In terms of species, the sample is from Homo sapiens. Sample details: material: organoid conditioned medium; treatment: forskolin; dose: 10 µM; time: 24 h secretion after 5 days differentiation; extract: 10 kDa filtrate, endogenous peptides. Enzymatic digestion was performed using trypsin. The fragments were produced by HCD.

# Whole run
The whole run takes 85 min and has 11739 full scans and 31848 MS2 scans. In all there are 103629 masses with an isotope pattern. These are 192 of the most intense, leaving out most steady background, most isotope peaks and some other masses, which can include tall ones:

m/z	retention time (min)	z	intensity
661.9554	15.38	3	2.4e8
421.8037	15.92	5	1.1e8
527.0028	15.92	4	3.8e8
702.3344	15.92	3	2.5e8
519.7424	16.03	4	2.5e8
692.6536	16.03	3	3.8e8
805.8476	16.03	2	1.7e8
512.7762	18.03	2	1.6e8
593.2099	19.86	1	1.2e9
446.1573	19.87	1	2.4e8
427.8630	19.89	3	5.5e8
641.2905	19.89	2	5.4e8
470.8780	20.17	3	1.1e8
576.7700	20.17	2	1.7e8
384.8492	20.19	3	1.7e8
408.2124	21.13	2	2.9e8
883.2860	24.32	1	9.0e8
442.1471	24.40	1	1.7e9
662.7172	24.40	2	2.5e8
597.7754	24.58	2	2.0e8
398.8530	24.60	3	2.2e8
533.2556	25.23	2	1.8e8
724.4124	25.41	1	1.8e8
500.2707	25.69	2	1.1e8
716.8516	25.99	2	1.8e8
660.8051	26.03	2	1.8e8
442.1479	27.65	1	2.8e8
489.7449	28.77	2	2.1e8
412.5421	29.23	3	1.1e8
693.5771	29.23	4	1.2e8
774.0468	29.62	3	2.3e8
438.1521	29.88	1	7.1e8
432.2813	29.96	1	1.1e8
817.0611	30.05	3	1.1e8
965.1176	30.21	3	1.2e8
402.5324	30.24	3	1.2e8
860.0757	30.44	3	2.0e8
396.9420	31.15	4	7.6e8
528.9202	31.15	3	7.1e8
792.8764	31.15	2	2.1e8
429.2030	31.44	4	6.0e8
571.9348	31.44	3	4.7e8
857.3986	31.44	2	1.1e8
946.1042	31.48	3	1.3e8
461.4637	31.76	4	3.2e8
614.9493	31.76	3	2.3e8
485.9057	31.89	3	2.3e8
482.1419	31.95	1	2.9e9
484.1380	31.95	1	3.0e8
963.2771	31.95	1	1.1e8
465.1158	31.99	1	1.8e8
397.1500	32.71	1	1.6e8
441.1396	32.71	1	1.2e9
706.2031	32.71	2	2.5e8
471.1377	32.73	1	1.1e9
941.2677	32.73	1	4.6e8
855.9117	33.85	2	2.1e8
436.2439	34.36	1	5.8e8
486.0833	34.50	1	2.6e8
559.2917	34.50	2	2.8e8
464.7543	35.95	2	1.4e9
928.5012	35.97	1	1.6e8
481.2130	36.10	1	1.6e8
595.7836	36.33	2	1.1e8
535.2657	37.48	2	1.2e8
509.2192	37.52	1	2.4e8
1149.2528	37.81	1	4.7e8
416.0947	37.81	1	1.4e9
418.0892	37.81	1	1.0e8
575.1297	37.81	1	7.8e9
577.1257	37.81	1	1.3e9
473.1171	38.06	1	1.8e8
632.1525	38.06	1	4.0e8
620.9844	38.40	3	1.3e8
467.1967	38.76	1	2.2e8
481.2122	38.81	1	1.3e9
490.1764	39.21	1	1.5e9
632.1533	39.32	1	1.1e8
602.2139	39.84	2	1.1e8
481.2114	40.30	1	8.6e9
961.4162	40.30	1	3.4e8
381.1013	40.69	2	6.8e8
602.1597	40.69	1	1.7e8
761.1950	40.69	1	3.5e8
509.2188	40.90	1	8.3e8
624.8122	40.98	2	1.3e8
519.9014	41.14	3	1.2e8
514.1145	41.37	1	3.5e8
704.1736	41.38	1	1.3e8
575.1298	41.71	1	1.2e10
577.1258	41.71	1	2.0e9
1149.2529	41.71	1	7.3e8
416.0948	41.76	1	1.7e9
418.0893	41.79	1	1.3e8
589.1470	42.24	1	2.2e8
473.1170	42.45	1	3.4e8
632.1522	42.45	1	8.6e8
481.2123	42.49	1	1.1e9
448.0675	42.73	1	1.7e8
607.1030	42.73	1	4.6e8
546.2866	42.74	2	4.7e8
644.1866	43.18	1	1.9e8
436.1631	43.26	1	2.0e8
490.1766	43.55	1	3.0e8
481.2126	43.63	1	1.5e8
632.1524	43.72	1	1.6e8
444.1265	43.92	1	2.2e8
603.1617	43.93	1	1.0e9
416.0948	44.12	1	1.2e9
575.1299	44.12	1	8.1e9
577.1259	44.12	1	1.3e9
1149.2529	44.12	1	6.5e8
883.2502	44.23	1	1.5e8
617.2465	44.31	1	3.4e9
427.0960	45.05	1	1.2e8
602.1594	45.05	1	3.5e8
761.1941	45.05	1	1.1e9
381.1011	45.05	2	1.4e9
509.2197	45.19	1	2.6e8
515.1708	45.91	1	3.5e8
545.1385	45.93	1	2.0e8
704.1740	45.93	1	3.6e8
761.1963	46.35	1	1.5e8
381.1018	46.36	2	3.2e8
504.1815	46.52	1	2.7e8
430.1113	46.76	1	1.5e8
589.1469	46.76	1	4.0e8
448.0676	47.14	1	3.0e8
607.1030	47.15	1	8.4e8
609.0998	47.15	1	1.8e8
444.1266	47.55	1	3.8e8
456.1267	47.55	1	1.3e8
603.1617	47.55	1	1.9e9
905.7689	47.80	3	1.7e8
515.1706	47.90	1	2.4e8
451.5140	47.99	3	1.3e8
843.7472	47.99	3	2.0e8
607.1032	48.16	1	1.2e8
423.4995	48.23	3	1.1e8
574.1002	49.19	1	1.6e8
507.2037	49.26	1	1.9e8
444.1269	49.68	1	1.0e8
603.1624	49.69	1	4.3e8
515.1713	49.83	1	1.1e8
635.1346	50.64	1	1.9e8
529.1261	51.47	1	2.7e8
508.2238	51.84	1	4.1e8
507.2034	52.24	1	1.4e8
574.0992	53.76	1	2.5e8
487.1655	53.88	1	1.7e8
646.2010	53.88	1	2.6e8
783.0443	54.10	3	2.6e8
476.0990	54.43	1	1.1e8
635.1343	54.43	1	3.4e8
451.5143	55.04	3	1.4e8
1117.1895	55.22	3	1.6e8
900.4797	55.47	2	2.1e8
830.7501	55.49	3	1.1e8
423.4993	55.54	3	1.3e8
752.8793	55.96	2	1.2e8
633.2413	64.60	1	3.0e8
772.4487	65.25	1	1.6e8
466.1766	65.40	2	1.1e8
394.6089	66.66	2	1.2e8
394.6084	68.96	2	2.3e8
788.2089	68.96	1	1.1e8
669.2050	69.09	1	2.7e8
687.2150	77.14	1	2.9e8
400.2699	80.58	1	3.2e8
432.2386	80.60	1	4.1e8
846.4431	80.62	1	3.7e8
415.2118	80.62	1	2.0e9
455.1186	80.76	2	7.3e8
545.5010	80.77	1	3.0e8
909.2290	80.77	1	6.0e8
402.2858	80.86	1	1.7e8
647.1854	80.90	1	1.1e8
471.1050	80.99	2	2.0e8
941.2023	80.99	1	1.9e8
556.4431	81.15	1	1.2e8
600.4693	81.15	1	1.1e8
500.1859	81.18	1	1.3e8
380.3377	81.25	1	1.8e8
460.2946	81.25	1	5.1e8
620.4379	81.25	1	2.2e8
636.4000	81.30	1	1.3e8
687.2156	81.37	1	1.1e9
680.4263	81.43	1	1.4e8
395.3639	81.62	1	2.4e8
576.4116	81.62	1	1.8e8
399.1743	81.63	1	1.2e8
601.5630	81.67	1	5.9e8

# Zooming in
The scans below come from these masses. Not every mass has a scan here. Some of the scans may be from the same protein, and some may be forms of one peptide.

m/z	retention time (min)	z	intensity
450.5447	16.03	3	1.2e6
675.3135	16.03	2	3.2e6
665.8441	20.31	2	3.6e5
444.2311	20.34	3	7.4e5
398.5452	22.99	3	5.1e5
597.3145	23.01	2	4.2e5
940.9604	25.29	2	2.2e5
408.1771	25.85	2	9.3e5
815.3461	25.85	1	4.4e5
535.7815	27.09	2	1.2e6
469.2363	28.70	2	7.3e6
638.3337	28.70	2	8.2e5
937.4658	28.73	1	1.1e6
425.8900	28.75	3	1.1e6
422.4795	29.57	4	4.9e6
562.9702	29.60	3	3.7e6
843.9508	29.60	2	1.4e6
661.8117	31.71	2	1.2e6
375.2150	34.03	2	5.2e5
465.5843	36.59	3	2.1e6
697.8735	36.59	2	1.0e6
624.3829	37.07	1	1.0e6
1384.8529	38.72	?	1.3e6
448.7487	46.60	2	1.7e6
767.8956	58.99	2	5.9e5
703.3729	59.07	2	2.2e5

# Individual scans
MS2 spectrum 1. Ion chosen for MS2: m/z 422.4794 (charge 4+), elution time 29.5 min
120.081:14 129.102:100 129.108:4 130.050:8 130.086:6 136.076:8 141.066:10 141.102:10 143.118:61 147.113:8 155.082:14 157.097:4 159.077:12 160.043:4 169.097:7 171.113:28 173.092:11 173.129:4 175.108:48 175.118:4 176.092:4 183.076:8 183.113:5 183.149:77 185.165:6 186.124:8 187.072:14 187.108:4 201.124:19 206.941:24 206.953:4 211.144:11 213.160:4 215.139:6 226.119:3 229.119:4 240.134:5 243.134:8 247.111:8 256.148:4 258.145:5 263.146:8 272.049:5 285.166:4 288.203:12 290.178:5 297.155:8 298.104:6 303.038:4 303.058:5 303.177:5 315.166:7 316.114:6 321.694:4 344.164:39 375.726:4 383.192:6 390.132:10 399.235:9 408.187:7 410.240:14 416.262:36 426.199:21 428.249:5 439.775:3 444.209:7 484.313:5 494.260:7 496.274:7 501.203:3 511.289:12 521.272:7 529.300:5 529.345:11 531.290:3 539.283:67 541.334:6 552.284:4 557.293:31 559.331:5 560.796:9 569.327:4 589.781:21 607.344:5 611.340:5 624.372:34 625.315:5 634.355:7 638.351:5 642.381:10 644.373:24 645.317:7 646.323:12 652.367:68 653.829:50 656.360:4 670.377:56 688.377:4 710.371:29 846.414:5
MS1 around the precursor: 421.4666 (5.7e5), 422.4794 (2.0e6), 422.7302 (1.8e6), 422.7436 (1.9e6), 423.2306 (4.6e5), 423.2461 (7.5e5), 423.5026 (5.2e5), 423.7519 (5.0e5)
Ions assigned: 129.102 (y1-18), 143.118 (a2), 653.829 (y11^2), 710.371 (y12^2), 171.113 (b2), 120.081 (imm. F), 560.796 (y9^2), 147.113 (y1), 645.317 (y11-17^2), 496.274 (y8^2), 130.086 (y1-17), 258.145 (y2-17), 559.331 (y5), 625.315 (y10^2), 552.284 (y9-17^2), 688.377 (y6)
Possible sequences: {"VAPLGEEFREGARQK": "very high, 99%"}
Source protein: Apolipoprotein A-I (APOA1, P15497, Bos taurus), a common contaminant

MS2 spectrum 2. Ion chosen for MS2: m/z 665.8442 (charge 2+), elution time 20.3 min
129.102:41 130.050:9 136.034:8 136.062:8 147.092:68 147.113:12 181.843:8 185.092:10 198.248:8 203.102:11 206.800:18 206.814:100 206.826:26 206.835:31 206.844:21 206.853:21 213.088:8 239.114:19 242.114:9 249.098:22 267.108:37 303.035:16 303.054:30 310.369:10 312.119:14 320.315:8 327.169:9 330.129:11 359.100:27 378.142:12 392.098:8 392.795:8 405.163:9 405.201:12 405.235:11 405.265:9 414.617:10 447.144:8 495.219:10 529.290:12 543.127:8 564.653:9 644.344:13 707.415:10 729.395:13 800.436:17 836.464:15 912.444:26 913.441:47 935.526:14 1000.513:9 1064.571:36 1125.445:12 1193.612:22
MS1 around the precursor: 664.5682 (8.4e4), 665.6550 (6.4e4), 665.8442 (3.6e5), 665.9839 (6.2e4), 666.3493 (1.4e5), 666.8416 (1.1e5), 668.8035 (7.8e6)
Ions assigned: 129.102 (y1-18), 267.108 (b2), 1064.571 (y8), 1193.612 (y9), 249.098 (b2-18), 239.114 (a2), 836.464 (y6), 935.526 (y7), 378.142 (b3-18), 147.113 (y1), 495.219 (b4), 707.415 (y5)
Possible sequences: {"HEEVEIYRQK": "very high, 99%"}
Source protein: Apolipoprotein A-I (APOA1, P15497, Bos taurus), a common contaminant

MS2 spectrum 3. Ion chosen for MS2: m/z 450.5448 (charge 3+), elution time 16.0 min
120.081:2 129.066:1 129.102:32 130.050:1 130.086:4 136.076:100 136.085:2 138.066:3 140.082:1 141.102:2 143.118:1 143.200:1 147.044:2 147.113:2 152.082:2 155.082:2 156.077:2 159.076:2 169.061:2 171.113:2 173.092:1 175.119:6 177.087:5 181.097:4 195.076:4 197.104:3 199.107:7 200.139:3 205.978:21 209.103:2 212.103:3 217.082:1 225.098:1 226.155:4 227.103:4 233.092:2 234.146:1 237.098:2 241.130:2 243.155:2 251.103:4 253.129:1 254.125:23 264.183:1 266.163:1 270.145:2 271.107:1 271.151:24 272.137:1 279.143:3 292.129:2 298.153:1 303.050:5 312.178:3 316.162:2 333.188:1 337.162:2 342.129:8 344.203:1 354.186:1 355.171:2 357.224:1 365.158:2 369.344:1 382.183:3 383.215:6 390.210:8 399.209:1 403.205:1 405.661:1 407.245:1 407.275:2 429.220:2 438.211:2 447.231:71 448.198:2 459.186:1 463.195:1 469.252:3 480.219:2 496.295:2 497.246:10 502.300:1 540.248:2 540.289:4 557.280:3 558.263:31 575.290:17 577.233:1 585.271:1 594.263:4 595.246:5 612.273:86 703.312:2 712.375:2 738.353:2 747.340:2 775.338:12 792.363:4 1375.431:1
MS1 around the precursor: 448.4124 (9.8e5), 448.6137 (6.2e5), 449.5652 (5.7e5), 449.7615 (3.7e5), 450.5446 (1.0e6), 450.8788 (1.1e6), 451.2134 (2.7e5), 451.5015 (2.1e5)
Ions assigned: 136.076 (imm. Y), 612.273 (b5), 447.231 (y5), 558.263 (y6-17), 271.151 (b2), 254.125 (b2-17), 575.290 (y6), 775.338 (b6), 497.246 (b4), 342.129 (int PED), 390.210 (y4), 199.107 (int PE-28), 177.087 (y2), 595.246 (b5-17), 227.103 (int PE), 594.263 (b5-18), 557.280 (y6-18), 279.143 (y6-18^2), 469.252 (a4), 747.340 (a6), 159.076 (y2-18), 292.129 (int YQ), 316.162 (y3-17), 738.353 (y7), 243.155 (a2), 429.220 (y5-18), 480.219 (b4-17), 333.188 (y3), 399.209 (int QGGR)
Possible sequences: {"NRPEDYQGGRTG": "very high, 99%"}
Source protein: Protein disulfide-isomerase A6 (PDIA6, Q15084)

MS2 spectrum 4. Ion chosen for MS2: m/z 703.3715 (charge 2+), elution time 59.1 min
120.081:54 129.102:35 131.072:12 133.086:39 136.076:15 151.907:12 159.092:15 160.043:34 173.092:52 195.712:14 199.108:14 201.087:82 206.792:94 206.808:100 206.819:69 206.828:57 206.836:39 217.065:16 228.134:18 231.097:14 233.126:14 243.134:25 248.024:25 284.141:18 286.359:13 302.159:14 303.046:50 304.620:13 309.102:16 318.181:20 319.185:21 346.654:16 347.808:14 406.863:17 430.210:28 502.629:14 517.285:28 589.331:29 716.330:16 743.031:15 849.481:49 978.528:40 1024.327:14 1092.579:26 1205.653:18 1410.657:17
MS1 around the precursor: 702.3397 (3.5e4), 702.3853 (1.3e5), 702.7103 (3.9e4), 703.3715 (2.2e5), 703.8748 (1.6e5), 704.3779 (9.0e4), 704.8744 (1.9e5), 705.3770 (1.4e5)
Ions assigned: 201.087 (b2), 120.081 (imm. F), 173.092 (a2), 849.481 (y7), 978.528 (y8), 589.331 (y5), 1092.579 (y9), 1205.653 (y10)
Possible sequences: {"AELNEFLTRELA": "high, 90%"}
Source protein: Small ribosomal subunit protein uS3 (RPS3, P23396)

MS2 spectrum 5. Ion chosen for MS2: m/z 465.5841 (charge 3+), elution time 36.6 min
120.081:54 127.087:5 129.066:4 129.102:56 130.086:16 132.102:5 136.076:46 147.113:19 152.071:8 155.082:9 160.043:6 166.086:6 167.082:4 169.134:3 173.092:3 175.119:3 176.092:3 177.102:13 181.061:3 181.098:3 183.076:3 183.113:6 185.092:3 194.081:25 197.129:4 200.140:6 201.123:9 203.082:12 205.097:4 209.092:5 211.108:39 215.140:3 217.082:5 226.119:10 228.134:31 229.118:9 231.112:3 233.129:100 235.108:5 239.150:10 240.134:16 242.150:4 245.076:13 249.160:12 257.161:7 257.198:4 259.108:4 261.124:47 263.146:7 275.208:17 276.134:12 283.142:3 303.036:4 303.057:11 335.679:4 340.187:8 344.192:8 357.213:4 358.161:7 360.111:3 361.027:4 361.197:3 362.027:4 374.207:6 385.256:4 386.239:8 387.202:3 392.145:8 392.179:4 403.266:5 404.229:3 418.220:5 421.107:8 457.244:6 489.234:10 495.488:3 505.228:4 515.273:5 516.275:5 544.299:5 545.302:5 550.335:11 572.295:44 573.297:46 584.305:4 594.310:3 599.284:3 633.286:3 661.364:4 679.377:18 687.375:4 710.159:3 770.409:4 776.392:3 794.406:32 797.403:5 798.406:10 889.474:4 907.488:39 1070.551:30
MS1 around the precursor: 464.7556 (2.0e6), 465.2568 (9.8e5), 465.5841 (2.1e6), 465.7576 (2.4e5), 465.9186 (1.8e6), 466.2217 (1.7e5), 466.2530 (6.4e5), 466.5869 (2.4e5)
Ions assigned: 129.102 (y1-18), 120.081 (imm. F), 136.076 (imm. Y), 907.488 (y7), 211.108 (b2-17), 794.406 (y6), 228.134 (b2), 1070.551 (y8), 147.113 (y1), 679.377 (y5), 275.208 (y2), 130.086 (y1-17), 550.335 (y4), 489.234 (int PYLD), 392.145 (int DEF), 386.239 (y3-17), 358.161 (int LDE), 374.207 (int PYL), 200.140 (a2), 403.266 (y3), 257.198 (y2-18), 889.474 (y7-18), 584.305 (y9^2), 385.256 (y3-18), 392.179 (int YLD), 505.228 (int LDEF), 661.364 (y5-18), 404.229 (int FQK), 776.392 (y6-18)
Possible sequences: {"VQPYLDEFQKK": "very high, 99%"}
Source protein: Apolipoprotein A-I (APOA1, P15497, Bos taurus), a common contaminant

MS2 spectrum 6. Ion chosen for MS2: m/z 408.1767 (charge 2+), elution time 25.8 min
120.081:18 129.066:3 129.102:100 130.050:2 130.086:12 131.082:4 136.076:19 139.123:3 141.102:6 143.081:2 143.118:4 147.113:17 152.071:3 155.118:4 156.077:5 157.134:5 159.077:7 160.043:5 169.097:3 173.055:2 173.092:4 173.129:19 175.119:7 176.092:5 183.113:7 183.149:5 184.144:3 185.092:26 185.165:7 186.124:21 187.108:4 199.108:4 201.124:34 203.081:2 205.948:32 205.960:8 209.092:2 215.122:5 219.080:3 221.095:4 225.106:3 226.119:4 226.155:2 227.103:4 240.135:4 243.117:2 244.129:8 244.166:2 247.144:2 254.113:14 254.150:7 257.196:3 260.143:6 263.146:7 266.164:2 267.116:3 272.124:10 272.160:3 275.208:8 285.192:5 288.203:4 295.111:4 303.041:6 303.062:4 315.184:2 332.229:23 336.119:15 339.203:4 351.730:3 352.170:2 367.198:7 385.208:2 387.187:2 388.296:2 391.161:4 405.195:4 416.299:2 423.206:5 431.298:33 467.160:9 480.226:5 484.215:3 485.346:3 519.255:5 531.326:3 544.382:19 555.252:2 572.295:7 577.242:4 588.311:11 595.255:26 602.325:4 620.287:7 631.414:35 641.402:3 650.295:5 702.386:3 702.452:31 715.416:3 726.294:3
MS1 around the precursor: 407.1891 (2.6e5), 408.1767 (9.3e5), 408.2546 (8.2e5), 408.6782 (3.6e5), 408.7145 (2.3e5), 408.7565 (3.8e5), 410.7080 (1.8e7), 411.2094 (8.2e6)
Ions assigned: 595.255 (b5), 136.076 (imm. Y), 336.119 (y3), 260.143 (b2), 480.226 (b4), 423.206 (b3), 405.195 (b3-18), 221.095 (y2), 577.242 (b5-18), 726.294 (b6), 243.117 (b2-17)
Possible sequences: {"KMYGDMA": "high, 90%"}
Source protein: CCN family member 2 (CCN2, P29279)

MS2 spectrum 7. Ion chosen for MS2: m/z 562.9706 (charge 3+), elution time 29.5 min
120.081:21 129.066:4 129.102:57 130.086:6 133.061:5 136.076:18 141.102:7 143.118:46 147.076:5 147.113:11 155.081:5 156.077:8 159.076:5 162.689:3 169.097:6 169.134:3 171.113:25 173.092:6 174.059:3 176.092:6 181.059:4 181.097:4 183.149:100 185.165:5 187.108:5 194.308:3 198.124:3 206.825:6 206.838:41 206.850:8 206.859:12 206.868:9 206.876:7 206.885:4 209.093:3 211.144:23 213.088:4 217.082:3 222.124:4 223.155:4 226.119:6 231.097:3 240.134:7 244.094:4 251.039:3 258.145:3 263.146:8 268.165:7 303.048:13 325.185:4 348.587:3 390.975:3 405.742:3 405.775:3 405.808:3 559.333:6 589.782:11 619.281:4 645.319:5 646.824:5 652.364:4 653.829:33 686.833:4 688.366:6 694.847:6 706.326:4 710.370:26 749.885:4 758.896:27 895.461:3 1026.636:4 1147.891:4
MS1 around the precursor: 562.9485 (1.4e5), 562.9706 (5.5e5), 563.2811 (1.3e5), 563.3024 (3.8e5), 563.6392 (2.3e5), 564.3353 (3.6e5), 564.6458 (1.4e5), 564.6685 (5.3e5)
The same neutral mass as scan 1, in a different charge state and at about the same time. Recurring here: scan 1's b2, y1, y5, y11^2 and y12^2.
Ions assigned: 129.102 (y1-18), 143.118 (a2), 653.829 (y11^2), 758.896 (y13^2), 710.370 (y12^2), 171.113 (b2), 120.081 (imm. F), 147.113 (y1), 268.165 (b3), 130.086 (y1-17), 559.333 (y5), 645.319 (y11-17^2), 749.885 (y13-18^2), 258.145 (y2-17)
Possible sequences: {"VAPLGEEFREGARQK": "high, 90%"}
Source protein: Apolipoprotein A-I (APOA1, P15497, Bos taurus), a common contaminant

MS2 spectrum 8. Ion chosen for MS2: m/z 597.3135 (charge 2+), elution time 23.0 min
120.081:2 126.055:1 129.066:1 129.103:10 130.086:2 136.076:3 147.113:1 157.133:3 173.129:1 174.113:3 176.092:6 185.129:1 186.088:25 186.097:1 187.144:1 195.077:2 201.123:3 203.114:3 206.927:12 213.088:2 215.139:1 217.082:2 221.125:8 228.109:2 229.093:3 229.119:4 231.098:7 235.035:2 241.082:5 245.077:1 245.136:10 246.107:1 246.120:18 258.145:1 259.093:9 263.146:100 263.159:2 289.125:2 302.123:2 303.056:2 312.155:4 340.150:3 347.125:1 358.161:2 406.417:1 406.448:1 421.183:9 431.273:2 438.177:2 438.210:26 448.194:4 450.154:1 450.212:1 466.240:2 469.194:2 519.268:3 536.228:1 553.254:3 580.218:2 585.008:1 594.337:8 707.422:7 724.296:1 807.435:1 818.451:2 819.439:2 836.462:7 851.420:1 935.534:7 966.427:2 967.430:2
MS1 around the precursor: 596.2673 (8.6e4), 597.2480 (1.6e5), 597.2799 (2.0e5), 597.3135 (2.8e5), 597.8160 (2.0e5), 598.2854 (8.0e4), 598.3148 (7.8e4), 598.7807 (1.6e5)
Compared with scan 2, this peptide measures about 137.06 Da lighter. Recurring here: scan 2's y1, y5, y6 and y7. Moved by the same mass: that scan's b4 to 358.161 (b3 here).
Ions assigned: 129.103 (y1-18), 259.093 (b2), 594.337 (y4), 836.462 (y6), 935.534 (y7), 707.422 (y5), 231.098 (a2), 241.082 (b2-18), 340.150 (b3-18), 136.076 (imm. Y), 358.161 (b3), 469.194 (b4-18), 819.439 (y6-17), 431.273 (y3), 818.451 (y6-18), 130.086 (y1-17), 147.113 (y1), 258.145 (y2-17)
Possible sequences: {"EEVEIYRQK": "very high, 99%"}
Source protein: Apolipoprotein A-I (APOA1, P15497, Bos taurus), a common contaminant

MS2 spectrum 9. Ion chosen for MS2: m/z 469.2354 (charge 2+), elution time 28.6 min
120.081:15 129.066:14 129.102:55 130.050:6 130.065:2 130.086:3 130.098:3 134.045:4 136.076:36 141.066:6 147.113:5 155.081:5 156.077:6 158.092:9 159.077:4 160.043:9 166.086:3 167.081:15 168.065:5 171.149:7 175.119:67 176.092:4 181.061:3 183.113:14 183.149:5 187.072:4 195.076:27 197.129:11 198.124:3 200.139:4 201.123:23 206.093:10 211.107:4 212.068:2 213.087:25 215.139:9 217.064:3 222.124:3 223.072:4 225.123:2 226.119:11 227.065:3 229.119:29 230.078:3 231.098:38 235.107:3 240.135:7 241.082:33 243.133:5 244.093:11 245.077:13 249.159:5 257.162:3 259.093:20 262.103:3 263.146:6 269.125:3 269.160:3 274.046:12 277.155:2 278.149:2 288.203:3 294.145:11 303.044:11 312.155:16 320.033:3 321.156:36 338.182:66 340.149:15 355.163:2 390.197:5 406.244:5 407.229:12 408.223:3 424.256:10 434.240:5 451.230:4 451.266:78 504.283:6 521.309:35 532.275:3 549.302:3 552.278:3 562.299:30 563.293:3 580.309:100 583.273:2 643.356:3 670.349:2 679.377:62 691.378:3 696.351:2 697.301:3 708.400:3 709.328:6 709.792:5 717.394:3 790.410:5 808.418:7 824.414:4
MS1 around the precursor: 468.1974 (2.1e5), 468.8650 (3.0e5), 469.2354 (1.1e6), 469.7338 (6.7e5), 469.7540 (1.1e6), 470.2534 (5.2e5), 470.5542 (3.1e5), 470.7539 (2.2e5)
Against scan 8, the neutral mass is about 256.16 Da lighter. Shared peaks include that scan's b2. Shifted by that mass: that scan's y3 to 175.119 (y1 here), y4 to 338.182 (y2 here), y5 to 451.266 (y3 here), y6 to 580.309 (y4 here), y7 to 679.377 (y5 here).
Ions assigned: 580.309 (y4), 451.266 (y3), 175.119 (y1), 338.182 (y2), 679.377 (y5), 231.098 (a2), 321.156 (y2-17), 136.076 (imm. Y), 241.082 (b2-18), 562.299 (y4-18), 229.119 (int EV), 201.123 (int EV-28), 259.093 (b2), 340.149 (b3-18), 158.092 (y1-17), 215.139 (int EI-28), 808.418 (y6), 249.159 (int IY-28), 434.240 (y3-17), 790.410 (y6-18), 243.133 (int EI), 211.107 (int EV-18), 277.155 (int IY), 225.123 (int EI-18)
Possible sequences: {"EEVEIYR": "very high, 99%"}
Source protein: Apolipoprotein A-I (APOA1, P15497, Bos taurus), a common contaminant

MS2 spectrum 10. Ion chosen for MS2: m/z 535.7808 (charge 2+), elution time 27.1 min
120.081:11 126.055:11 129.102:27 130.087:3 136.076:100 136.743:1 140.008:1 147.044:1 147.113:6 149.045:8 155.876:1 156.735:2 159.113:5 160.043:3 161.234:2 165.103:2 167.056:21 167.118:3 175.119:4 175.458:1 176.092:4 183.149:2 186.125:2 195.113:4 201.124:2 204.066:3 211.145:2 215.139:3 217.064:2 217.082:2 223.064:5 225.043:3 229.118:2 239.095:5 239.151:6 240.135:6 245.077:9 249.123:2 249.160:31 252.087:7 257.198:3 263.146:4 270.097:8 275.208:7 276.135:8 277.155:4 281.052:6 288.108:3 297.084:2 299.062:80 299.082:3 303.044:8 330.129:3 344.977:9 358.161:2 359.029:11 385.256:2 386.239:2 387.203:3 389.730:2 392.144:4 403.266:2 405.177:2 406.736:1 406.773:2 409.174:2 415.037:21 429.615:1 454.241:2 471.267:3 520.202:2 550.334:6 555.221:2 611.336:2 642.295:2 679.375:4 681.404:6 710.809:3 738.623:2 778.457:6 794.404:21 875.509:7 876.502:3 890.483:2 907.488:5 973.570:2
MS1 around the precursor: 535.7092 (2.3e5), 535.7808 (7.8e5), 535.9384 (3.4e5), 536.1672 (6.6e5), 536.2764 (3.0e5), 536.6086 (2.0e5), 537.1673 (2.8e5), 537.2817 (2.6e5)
Compared with scan 5, the neutral mass is about 324.18 Da lighter. Recurring here: that scan's y1, y2, y3, y4, y5, y6 and y7.
Ions assigned: 136.076 (imm. Y), 249.160 (a2), 129.102 (y1-18), 794.404 (y6), 120.081 (imm. F), 275.208 (y2), 147.113 (y1), 550.334 (y4), 907.488 (y7), 277.155 (b2), 679.375 (y5), 392.144 (int DEF), 130.087 (y1-17), 257.198 (y2-18), 520.202 (int DEFQ), 386.239 (y3-17), 358.161 (int LDE), 405.177 (int EFQ), 403.266 (y3), 385.256 (y3-18)
Possible sequences: {"YLDEFQKK": "very high, 99%"}
Source protein: Apolipoprotein A-I (APOA1, P15497, Bos taurus), a common contaminant

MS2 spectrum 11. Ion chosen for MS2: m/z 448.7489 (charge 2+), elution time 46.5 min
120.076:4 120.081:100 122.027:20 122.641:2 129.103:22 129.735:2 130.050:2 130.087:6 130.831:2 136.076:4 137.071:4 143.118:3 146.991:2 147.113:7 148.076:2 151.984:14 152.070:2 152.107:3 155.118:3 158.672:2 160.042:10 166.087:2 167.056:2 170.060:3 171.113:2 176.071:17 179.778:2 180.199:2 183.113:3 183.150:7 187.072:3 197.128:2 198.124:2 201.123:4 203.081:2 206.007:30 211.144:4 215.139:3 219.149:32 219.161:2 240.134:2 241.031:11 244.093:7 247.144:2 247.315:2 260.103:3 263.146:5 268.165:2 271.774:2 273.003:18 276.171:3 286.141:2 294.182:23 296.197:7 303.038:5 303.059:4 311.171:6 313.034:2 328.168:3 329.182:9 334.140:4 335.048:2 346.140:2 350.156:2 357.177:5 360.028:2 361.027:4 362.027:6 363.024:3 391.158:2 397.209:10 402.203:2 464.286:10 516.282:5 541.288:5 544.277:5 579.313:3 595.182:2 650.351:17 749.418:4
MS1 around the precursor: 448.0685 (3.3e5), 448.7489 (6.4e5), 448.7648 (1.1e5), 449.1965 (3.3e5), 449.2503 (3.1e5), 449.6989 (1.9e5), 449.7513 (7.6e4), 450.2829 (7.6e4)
Ions assigned: 120.081 (imm. F), 219.149 (a2), 294.182 (y2), 129.103 (y1-18), 650.351 (y6), 464.286 (y4), 147.113 (y1), 244.093 (int ADG), 130.087 (y1-17), 357.177 (int ADGI), 749.418 (y7), 276.171 (y2-18), 579.313 (y5), 247.144 (b2), 286.141 (int VAD)
Possible sequences: {"FVADGIFK": "very high, 98%"}
Source protein: Small ribosomal subunit protein uS3 (RPS3, P23396)

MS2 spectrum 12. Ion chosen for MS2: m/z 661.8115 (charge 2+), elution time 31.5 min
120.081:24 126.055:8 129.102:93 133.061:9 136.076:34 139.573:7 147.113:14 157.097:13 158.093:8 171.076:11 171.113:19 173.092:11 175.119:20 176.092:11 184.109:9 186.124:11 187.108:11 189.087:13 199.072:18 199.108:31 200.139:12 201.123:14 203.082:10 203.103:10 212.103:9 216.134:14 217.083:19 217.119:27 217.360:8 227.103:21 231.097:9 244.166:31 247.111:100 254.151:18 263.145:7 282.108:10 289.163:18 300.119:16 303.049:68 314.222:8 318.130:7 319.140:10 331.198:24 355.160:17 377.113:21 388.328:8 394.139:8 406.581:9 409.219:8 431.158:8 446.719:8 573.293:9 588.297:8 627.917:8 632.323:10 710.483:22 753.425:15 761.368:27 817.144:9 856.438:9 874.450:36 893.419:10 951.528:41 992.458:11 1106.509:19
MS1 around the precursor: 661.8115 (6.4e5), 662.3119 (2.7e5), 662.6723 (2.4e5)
Ions assigned: 129.102 (y1-18), 874.450 (y8), 244.166 (y2), 761.368 (y7), 331.198 (y3), 217.083 (b2), 199.072 (b2-18), 300.119 (b3-18), 147.113 (y1), 189.087 (a2), 632.323 (y6), 856.438 (y8-18), 431.158 (b4-18), 318.130 (b3)
Possible sequences: {"ESTMLEDSVSPK": "very high, 99%"}
Source protein: Talin-1 (TLN1, Q9Y490)

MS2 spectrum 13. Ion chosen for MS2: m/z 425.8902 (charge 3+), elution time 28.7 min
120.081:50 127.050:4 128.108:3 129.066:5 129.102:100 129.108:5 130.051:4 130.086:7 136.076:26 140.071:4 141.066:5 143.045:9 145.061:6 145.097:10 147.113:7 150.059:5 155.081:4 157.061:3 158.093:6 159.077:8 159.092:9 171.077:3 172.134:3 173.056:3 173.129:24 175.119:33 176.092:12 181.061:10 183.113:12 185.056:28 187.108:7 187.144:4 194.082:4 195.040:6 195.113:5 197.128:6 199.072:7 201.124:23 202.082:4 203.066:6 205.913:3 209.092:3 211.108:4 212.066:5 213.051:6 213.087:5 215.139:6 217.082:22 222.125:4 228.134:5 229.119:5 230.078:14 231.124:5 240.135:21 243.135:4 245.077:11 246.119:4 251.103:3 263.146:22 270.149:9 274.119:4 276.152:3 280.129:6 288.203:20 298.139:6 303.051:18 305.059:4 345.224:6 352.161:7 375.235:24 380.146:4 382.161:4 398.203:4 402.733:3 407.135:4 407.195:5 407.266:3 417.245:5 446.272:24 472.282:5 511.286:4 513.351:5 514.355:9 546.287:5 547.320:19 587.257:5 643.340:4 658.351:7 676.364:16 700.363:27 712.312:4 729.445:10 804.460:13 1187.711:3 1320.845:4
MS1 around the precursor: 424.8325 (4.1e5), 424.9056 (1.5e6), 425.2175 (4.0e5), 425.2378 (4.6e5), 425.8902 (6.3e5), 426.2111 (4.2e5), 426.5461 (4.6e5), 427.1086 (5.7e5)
Ions assigned: 175.119 (y1), 375.235 (y3), 446.272 (y4), 288.203 (y2), 547.320 (y5), 676.364 (y6), 230.078 (b2), 804.460 (y7), 658.351 (y6-18), 158.093 (y1-17), 213.051 (b2-17), 212.066 (b2-18), 202.082 (a2), 712.312 (b6-17), 402.733 (y7^2)
Possible sequences: {"DNLEKETASLR": "very high, 99%"}
Source protein: Apolipoprotein A-I (APOA1, P15497, Bos taurus), a common contaminant

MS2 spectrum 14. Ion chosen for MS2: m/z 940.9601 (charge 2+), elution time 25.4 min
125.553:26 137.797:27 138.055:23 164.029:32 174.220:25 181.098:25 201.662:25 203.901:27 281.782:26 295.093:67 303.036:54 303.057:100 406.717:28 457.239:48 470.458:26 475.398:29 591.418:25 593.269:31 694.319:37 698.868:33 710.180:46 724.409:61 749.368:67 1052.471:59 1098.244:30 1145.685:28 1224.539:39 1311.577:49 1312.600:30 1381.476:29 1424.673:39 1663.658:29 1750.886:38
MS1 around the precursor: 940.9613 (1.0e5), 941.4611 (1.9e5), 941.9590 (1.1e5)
Ions assigned: 1052.471 (y11), 1311.577 (y14), 457.239 (b4), 1424.673 (y15), 1224.539 (y13), 694.319 (y7)
Possible sequences: {"LSQQISTAGTEASGTGNMK": "high, 90%"}
Source protein: Glycogen phosphorylase, brain form (PYGB, P11216)

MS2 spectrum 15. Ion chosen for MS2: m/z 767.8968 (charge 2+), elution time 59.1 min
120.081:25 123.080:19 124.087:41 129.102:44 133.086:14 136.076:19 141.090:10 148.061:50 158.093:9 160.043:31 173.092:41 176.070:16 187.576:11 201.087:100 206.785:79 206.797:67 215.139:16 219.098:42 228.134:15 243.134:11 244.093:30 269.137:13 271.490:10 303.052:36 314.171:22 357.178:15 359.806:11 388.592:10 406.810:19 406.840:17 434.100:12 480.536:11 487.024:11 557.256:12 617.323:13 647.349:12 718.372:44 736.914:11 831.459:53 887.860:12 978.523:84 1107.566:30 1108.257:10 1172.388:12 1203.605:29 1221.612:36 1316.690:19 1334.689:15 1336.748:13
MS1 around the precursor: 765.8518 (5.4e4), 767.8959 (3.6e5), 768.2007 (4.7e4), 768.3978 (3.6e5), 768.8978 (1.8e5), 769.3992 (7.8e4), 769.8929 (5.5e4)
Against scan 4, this peptide measures about 129.05 Da heavier. Shared peaks include that scan's b2. Moved by the same mass: scan 4's y5 to 718.372 (y6 here), y7 to 978.523 (y8 here), y8 to 1107.566 (y9 here), y9 to 1221.612 (y10 here), y10 to 1334.689 (y11 here).
Ions assigned: 201.087 (b2), 978.523 (y8), 831.459 (y7), 148.061 (y1), 718.372 (y6), 219.098 (y2), 173.092 (a2), 1221.612 (y10), 244.093 (int NE), 1107.566 (y9), 1203.605 (b10), 120.081 (imm. F), 314.171 (b3), 1316.690 (b11), 215.139 (int LT), 357.178 (int ELN), 1334.689 (y11), 228.134 (int LN), 617.323 (y5), 557.256 (b5), 243.134 (int EL)
Possible sequences: {"AELNEFLTRELAE": "very high, 99%"}
Source protein: Small ribosomal subunit protein uS3 (RPS3, P23396)

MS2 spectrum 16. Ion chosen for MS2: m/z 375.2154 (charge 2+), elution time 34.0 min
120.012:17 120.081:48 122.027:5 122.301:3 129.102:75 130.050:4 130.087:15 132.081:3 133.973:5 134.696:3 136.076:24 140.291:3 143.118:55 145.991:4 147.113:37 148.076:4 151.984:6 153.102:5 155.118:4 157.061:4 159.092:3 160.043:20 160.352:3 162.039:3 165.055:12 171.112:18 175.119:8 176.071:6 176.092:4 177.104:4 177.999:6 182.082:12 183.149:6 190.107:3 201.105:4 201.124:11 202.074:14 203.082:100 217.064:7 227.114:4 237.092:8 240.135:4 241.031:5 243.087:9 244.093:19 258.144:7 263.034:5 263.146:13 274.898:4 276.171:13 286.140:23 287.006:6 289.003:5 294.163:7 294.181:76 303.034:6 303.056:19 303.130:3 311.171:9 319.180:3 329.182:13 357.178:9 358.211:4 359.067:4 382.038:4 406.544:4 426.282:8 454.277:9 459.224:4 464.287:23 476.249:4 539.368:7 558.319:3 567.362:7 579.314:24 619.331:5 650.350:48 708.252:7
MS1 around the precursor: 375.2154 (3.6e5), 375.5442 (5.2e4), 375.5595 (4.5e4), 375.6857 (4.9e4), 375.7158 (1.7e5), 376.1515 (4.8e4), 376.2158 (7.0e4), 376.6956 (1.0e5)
Relative to scan 11, the neutral mass is about 147.07 Da lighter. Shared peaks include scan 11's y1, y2, y4, y5 and y6.
Ions assigned: 294.181 (y2), 129.102 (y1-18), 143.118 (a2), 650.350 (y6), 120.081 (imm. F), 147.113 (y1), 579.314 (y5), 286.140 (b3), 464.287 (y4), 244.093 (int ADG), 171.112 (b2), 130.087 (y1-17), 276.171 (y2-18), 357.178 (int ADGI), 258.144 (a3), 153.102 (b2-18)
Possible sequences: {"VADGIFK": "high, 95%"}
Source protein: Small ribosomal subunit protein uS3 (RPS3, P23396)

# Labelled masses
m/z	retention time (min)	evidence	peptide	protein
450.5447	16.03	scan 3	NRPEDYQGGRTG	PDIA6
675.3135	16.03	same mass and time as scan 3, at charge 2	NRPEDYQGGRTG	PDIA6
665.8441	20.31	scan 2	HEEVEIYRQK	APOA1 of Bos taurus, a contaminant
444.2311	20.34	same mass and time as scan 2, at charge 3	HEEVEIYRQK	APOA1 of Bos taurus, a contaminant
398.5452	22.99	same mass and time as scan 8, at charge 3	EEVEIYRQK	APOA1 of Bos taurus, a contaminant
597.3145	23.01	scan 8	EEVEIYRQK	APOA1 of Bos taurus, a contaminant
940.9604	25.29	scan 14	LSQQISTAGTEASGTGNMK	PYGB
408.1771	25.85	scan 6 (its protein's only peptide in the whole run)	KMYGDMA	CCN2 (rests on one peptide)
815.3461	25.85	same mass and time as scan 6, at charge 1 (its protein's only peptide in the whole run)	KMYGDMA	CCN2 (rests on one peptide)
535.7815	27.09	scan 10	YLDEFQKK	APOA1 of Bos taurus, a contaminant
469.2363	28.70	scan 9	EEVEIYR	APOA1 of Bos taurus, a contaminant
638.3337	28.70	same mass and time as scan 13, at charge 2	DNLEKETASLR	APOA1 of Bos taurus, a contaminant
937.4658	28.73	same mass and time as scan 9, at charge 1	EEVEIYR	APOA1 of Bos taurus, a contaminant
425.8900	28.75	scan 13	DNLEKETASLR	APOA1 of Bos taurus, a contaminant
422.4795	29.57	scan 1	VAPLGEEFREGARQK	APOA1 of Bos taurus, a contaminant
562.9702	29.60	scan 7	VAPLGEEFREGARQK	APOA1 of Bos taurus, a contaminant
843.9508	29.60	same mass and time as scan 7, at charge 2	VAPLGEEFREGARQK	APOA1 of Bos taurus, a contaminant
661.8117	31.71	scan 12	ESTMLEDSVSPK	TLN1
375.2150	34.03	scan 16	VADGIFK	RPS3
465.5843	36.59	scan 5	VQPYLDEFQKK	APOA1 of Bos taurus, a contaminant
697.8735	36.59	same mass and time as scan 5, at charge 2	VQPYLDEFQKK	APOA1 of Bos taurus, a contaminant
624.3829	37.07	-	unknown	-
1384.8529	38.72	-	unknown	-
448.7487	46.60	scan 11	FVADGIFK	RPS3
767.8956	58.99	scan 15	AELNEFLTRELAE	RPS3
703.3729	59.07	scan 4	AELNEFLTRELA	RPS3

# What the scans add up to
- Scans 1, 2, 5, 7, 8, 9, 10 and 13: 7 peptides of Apolipoprotein A-I (APOA1, P15497, Bos taurus), a common contaminant. These scans cover residues 96-106, 120-130 and 132-156 of its 265 residues.
- Scans 4, 11, 15 and 16: 4 peptides of Small ribosomal subunit protein uS3 (RPS3, P23396). These scans cover residues 11-31 of its 243 residues.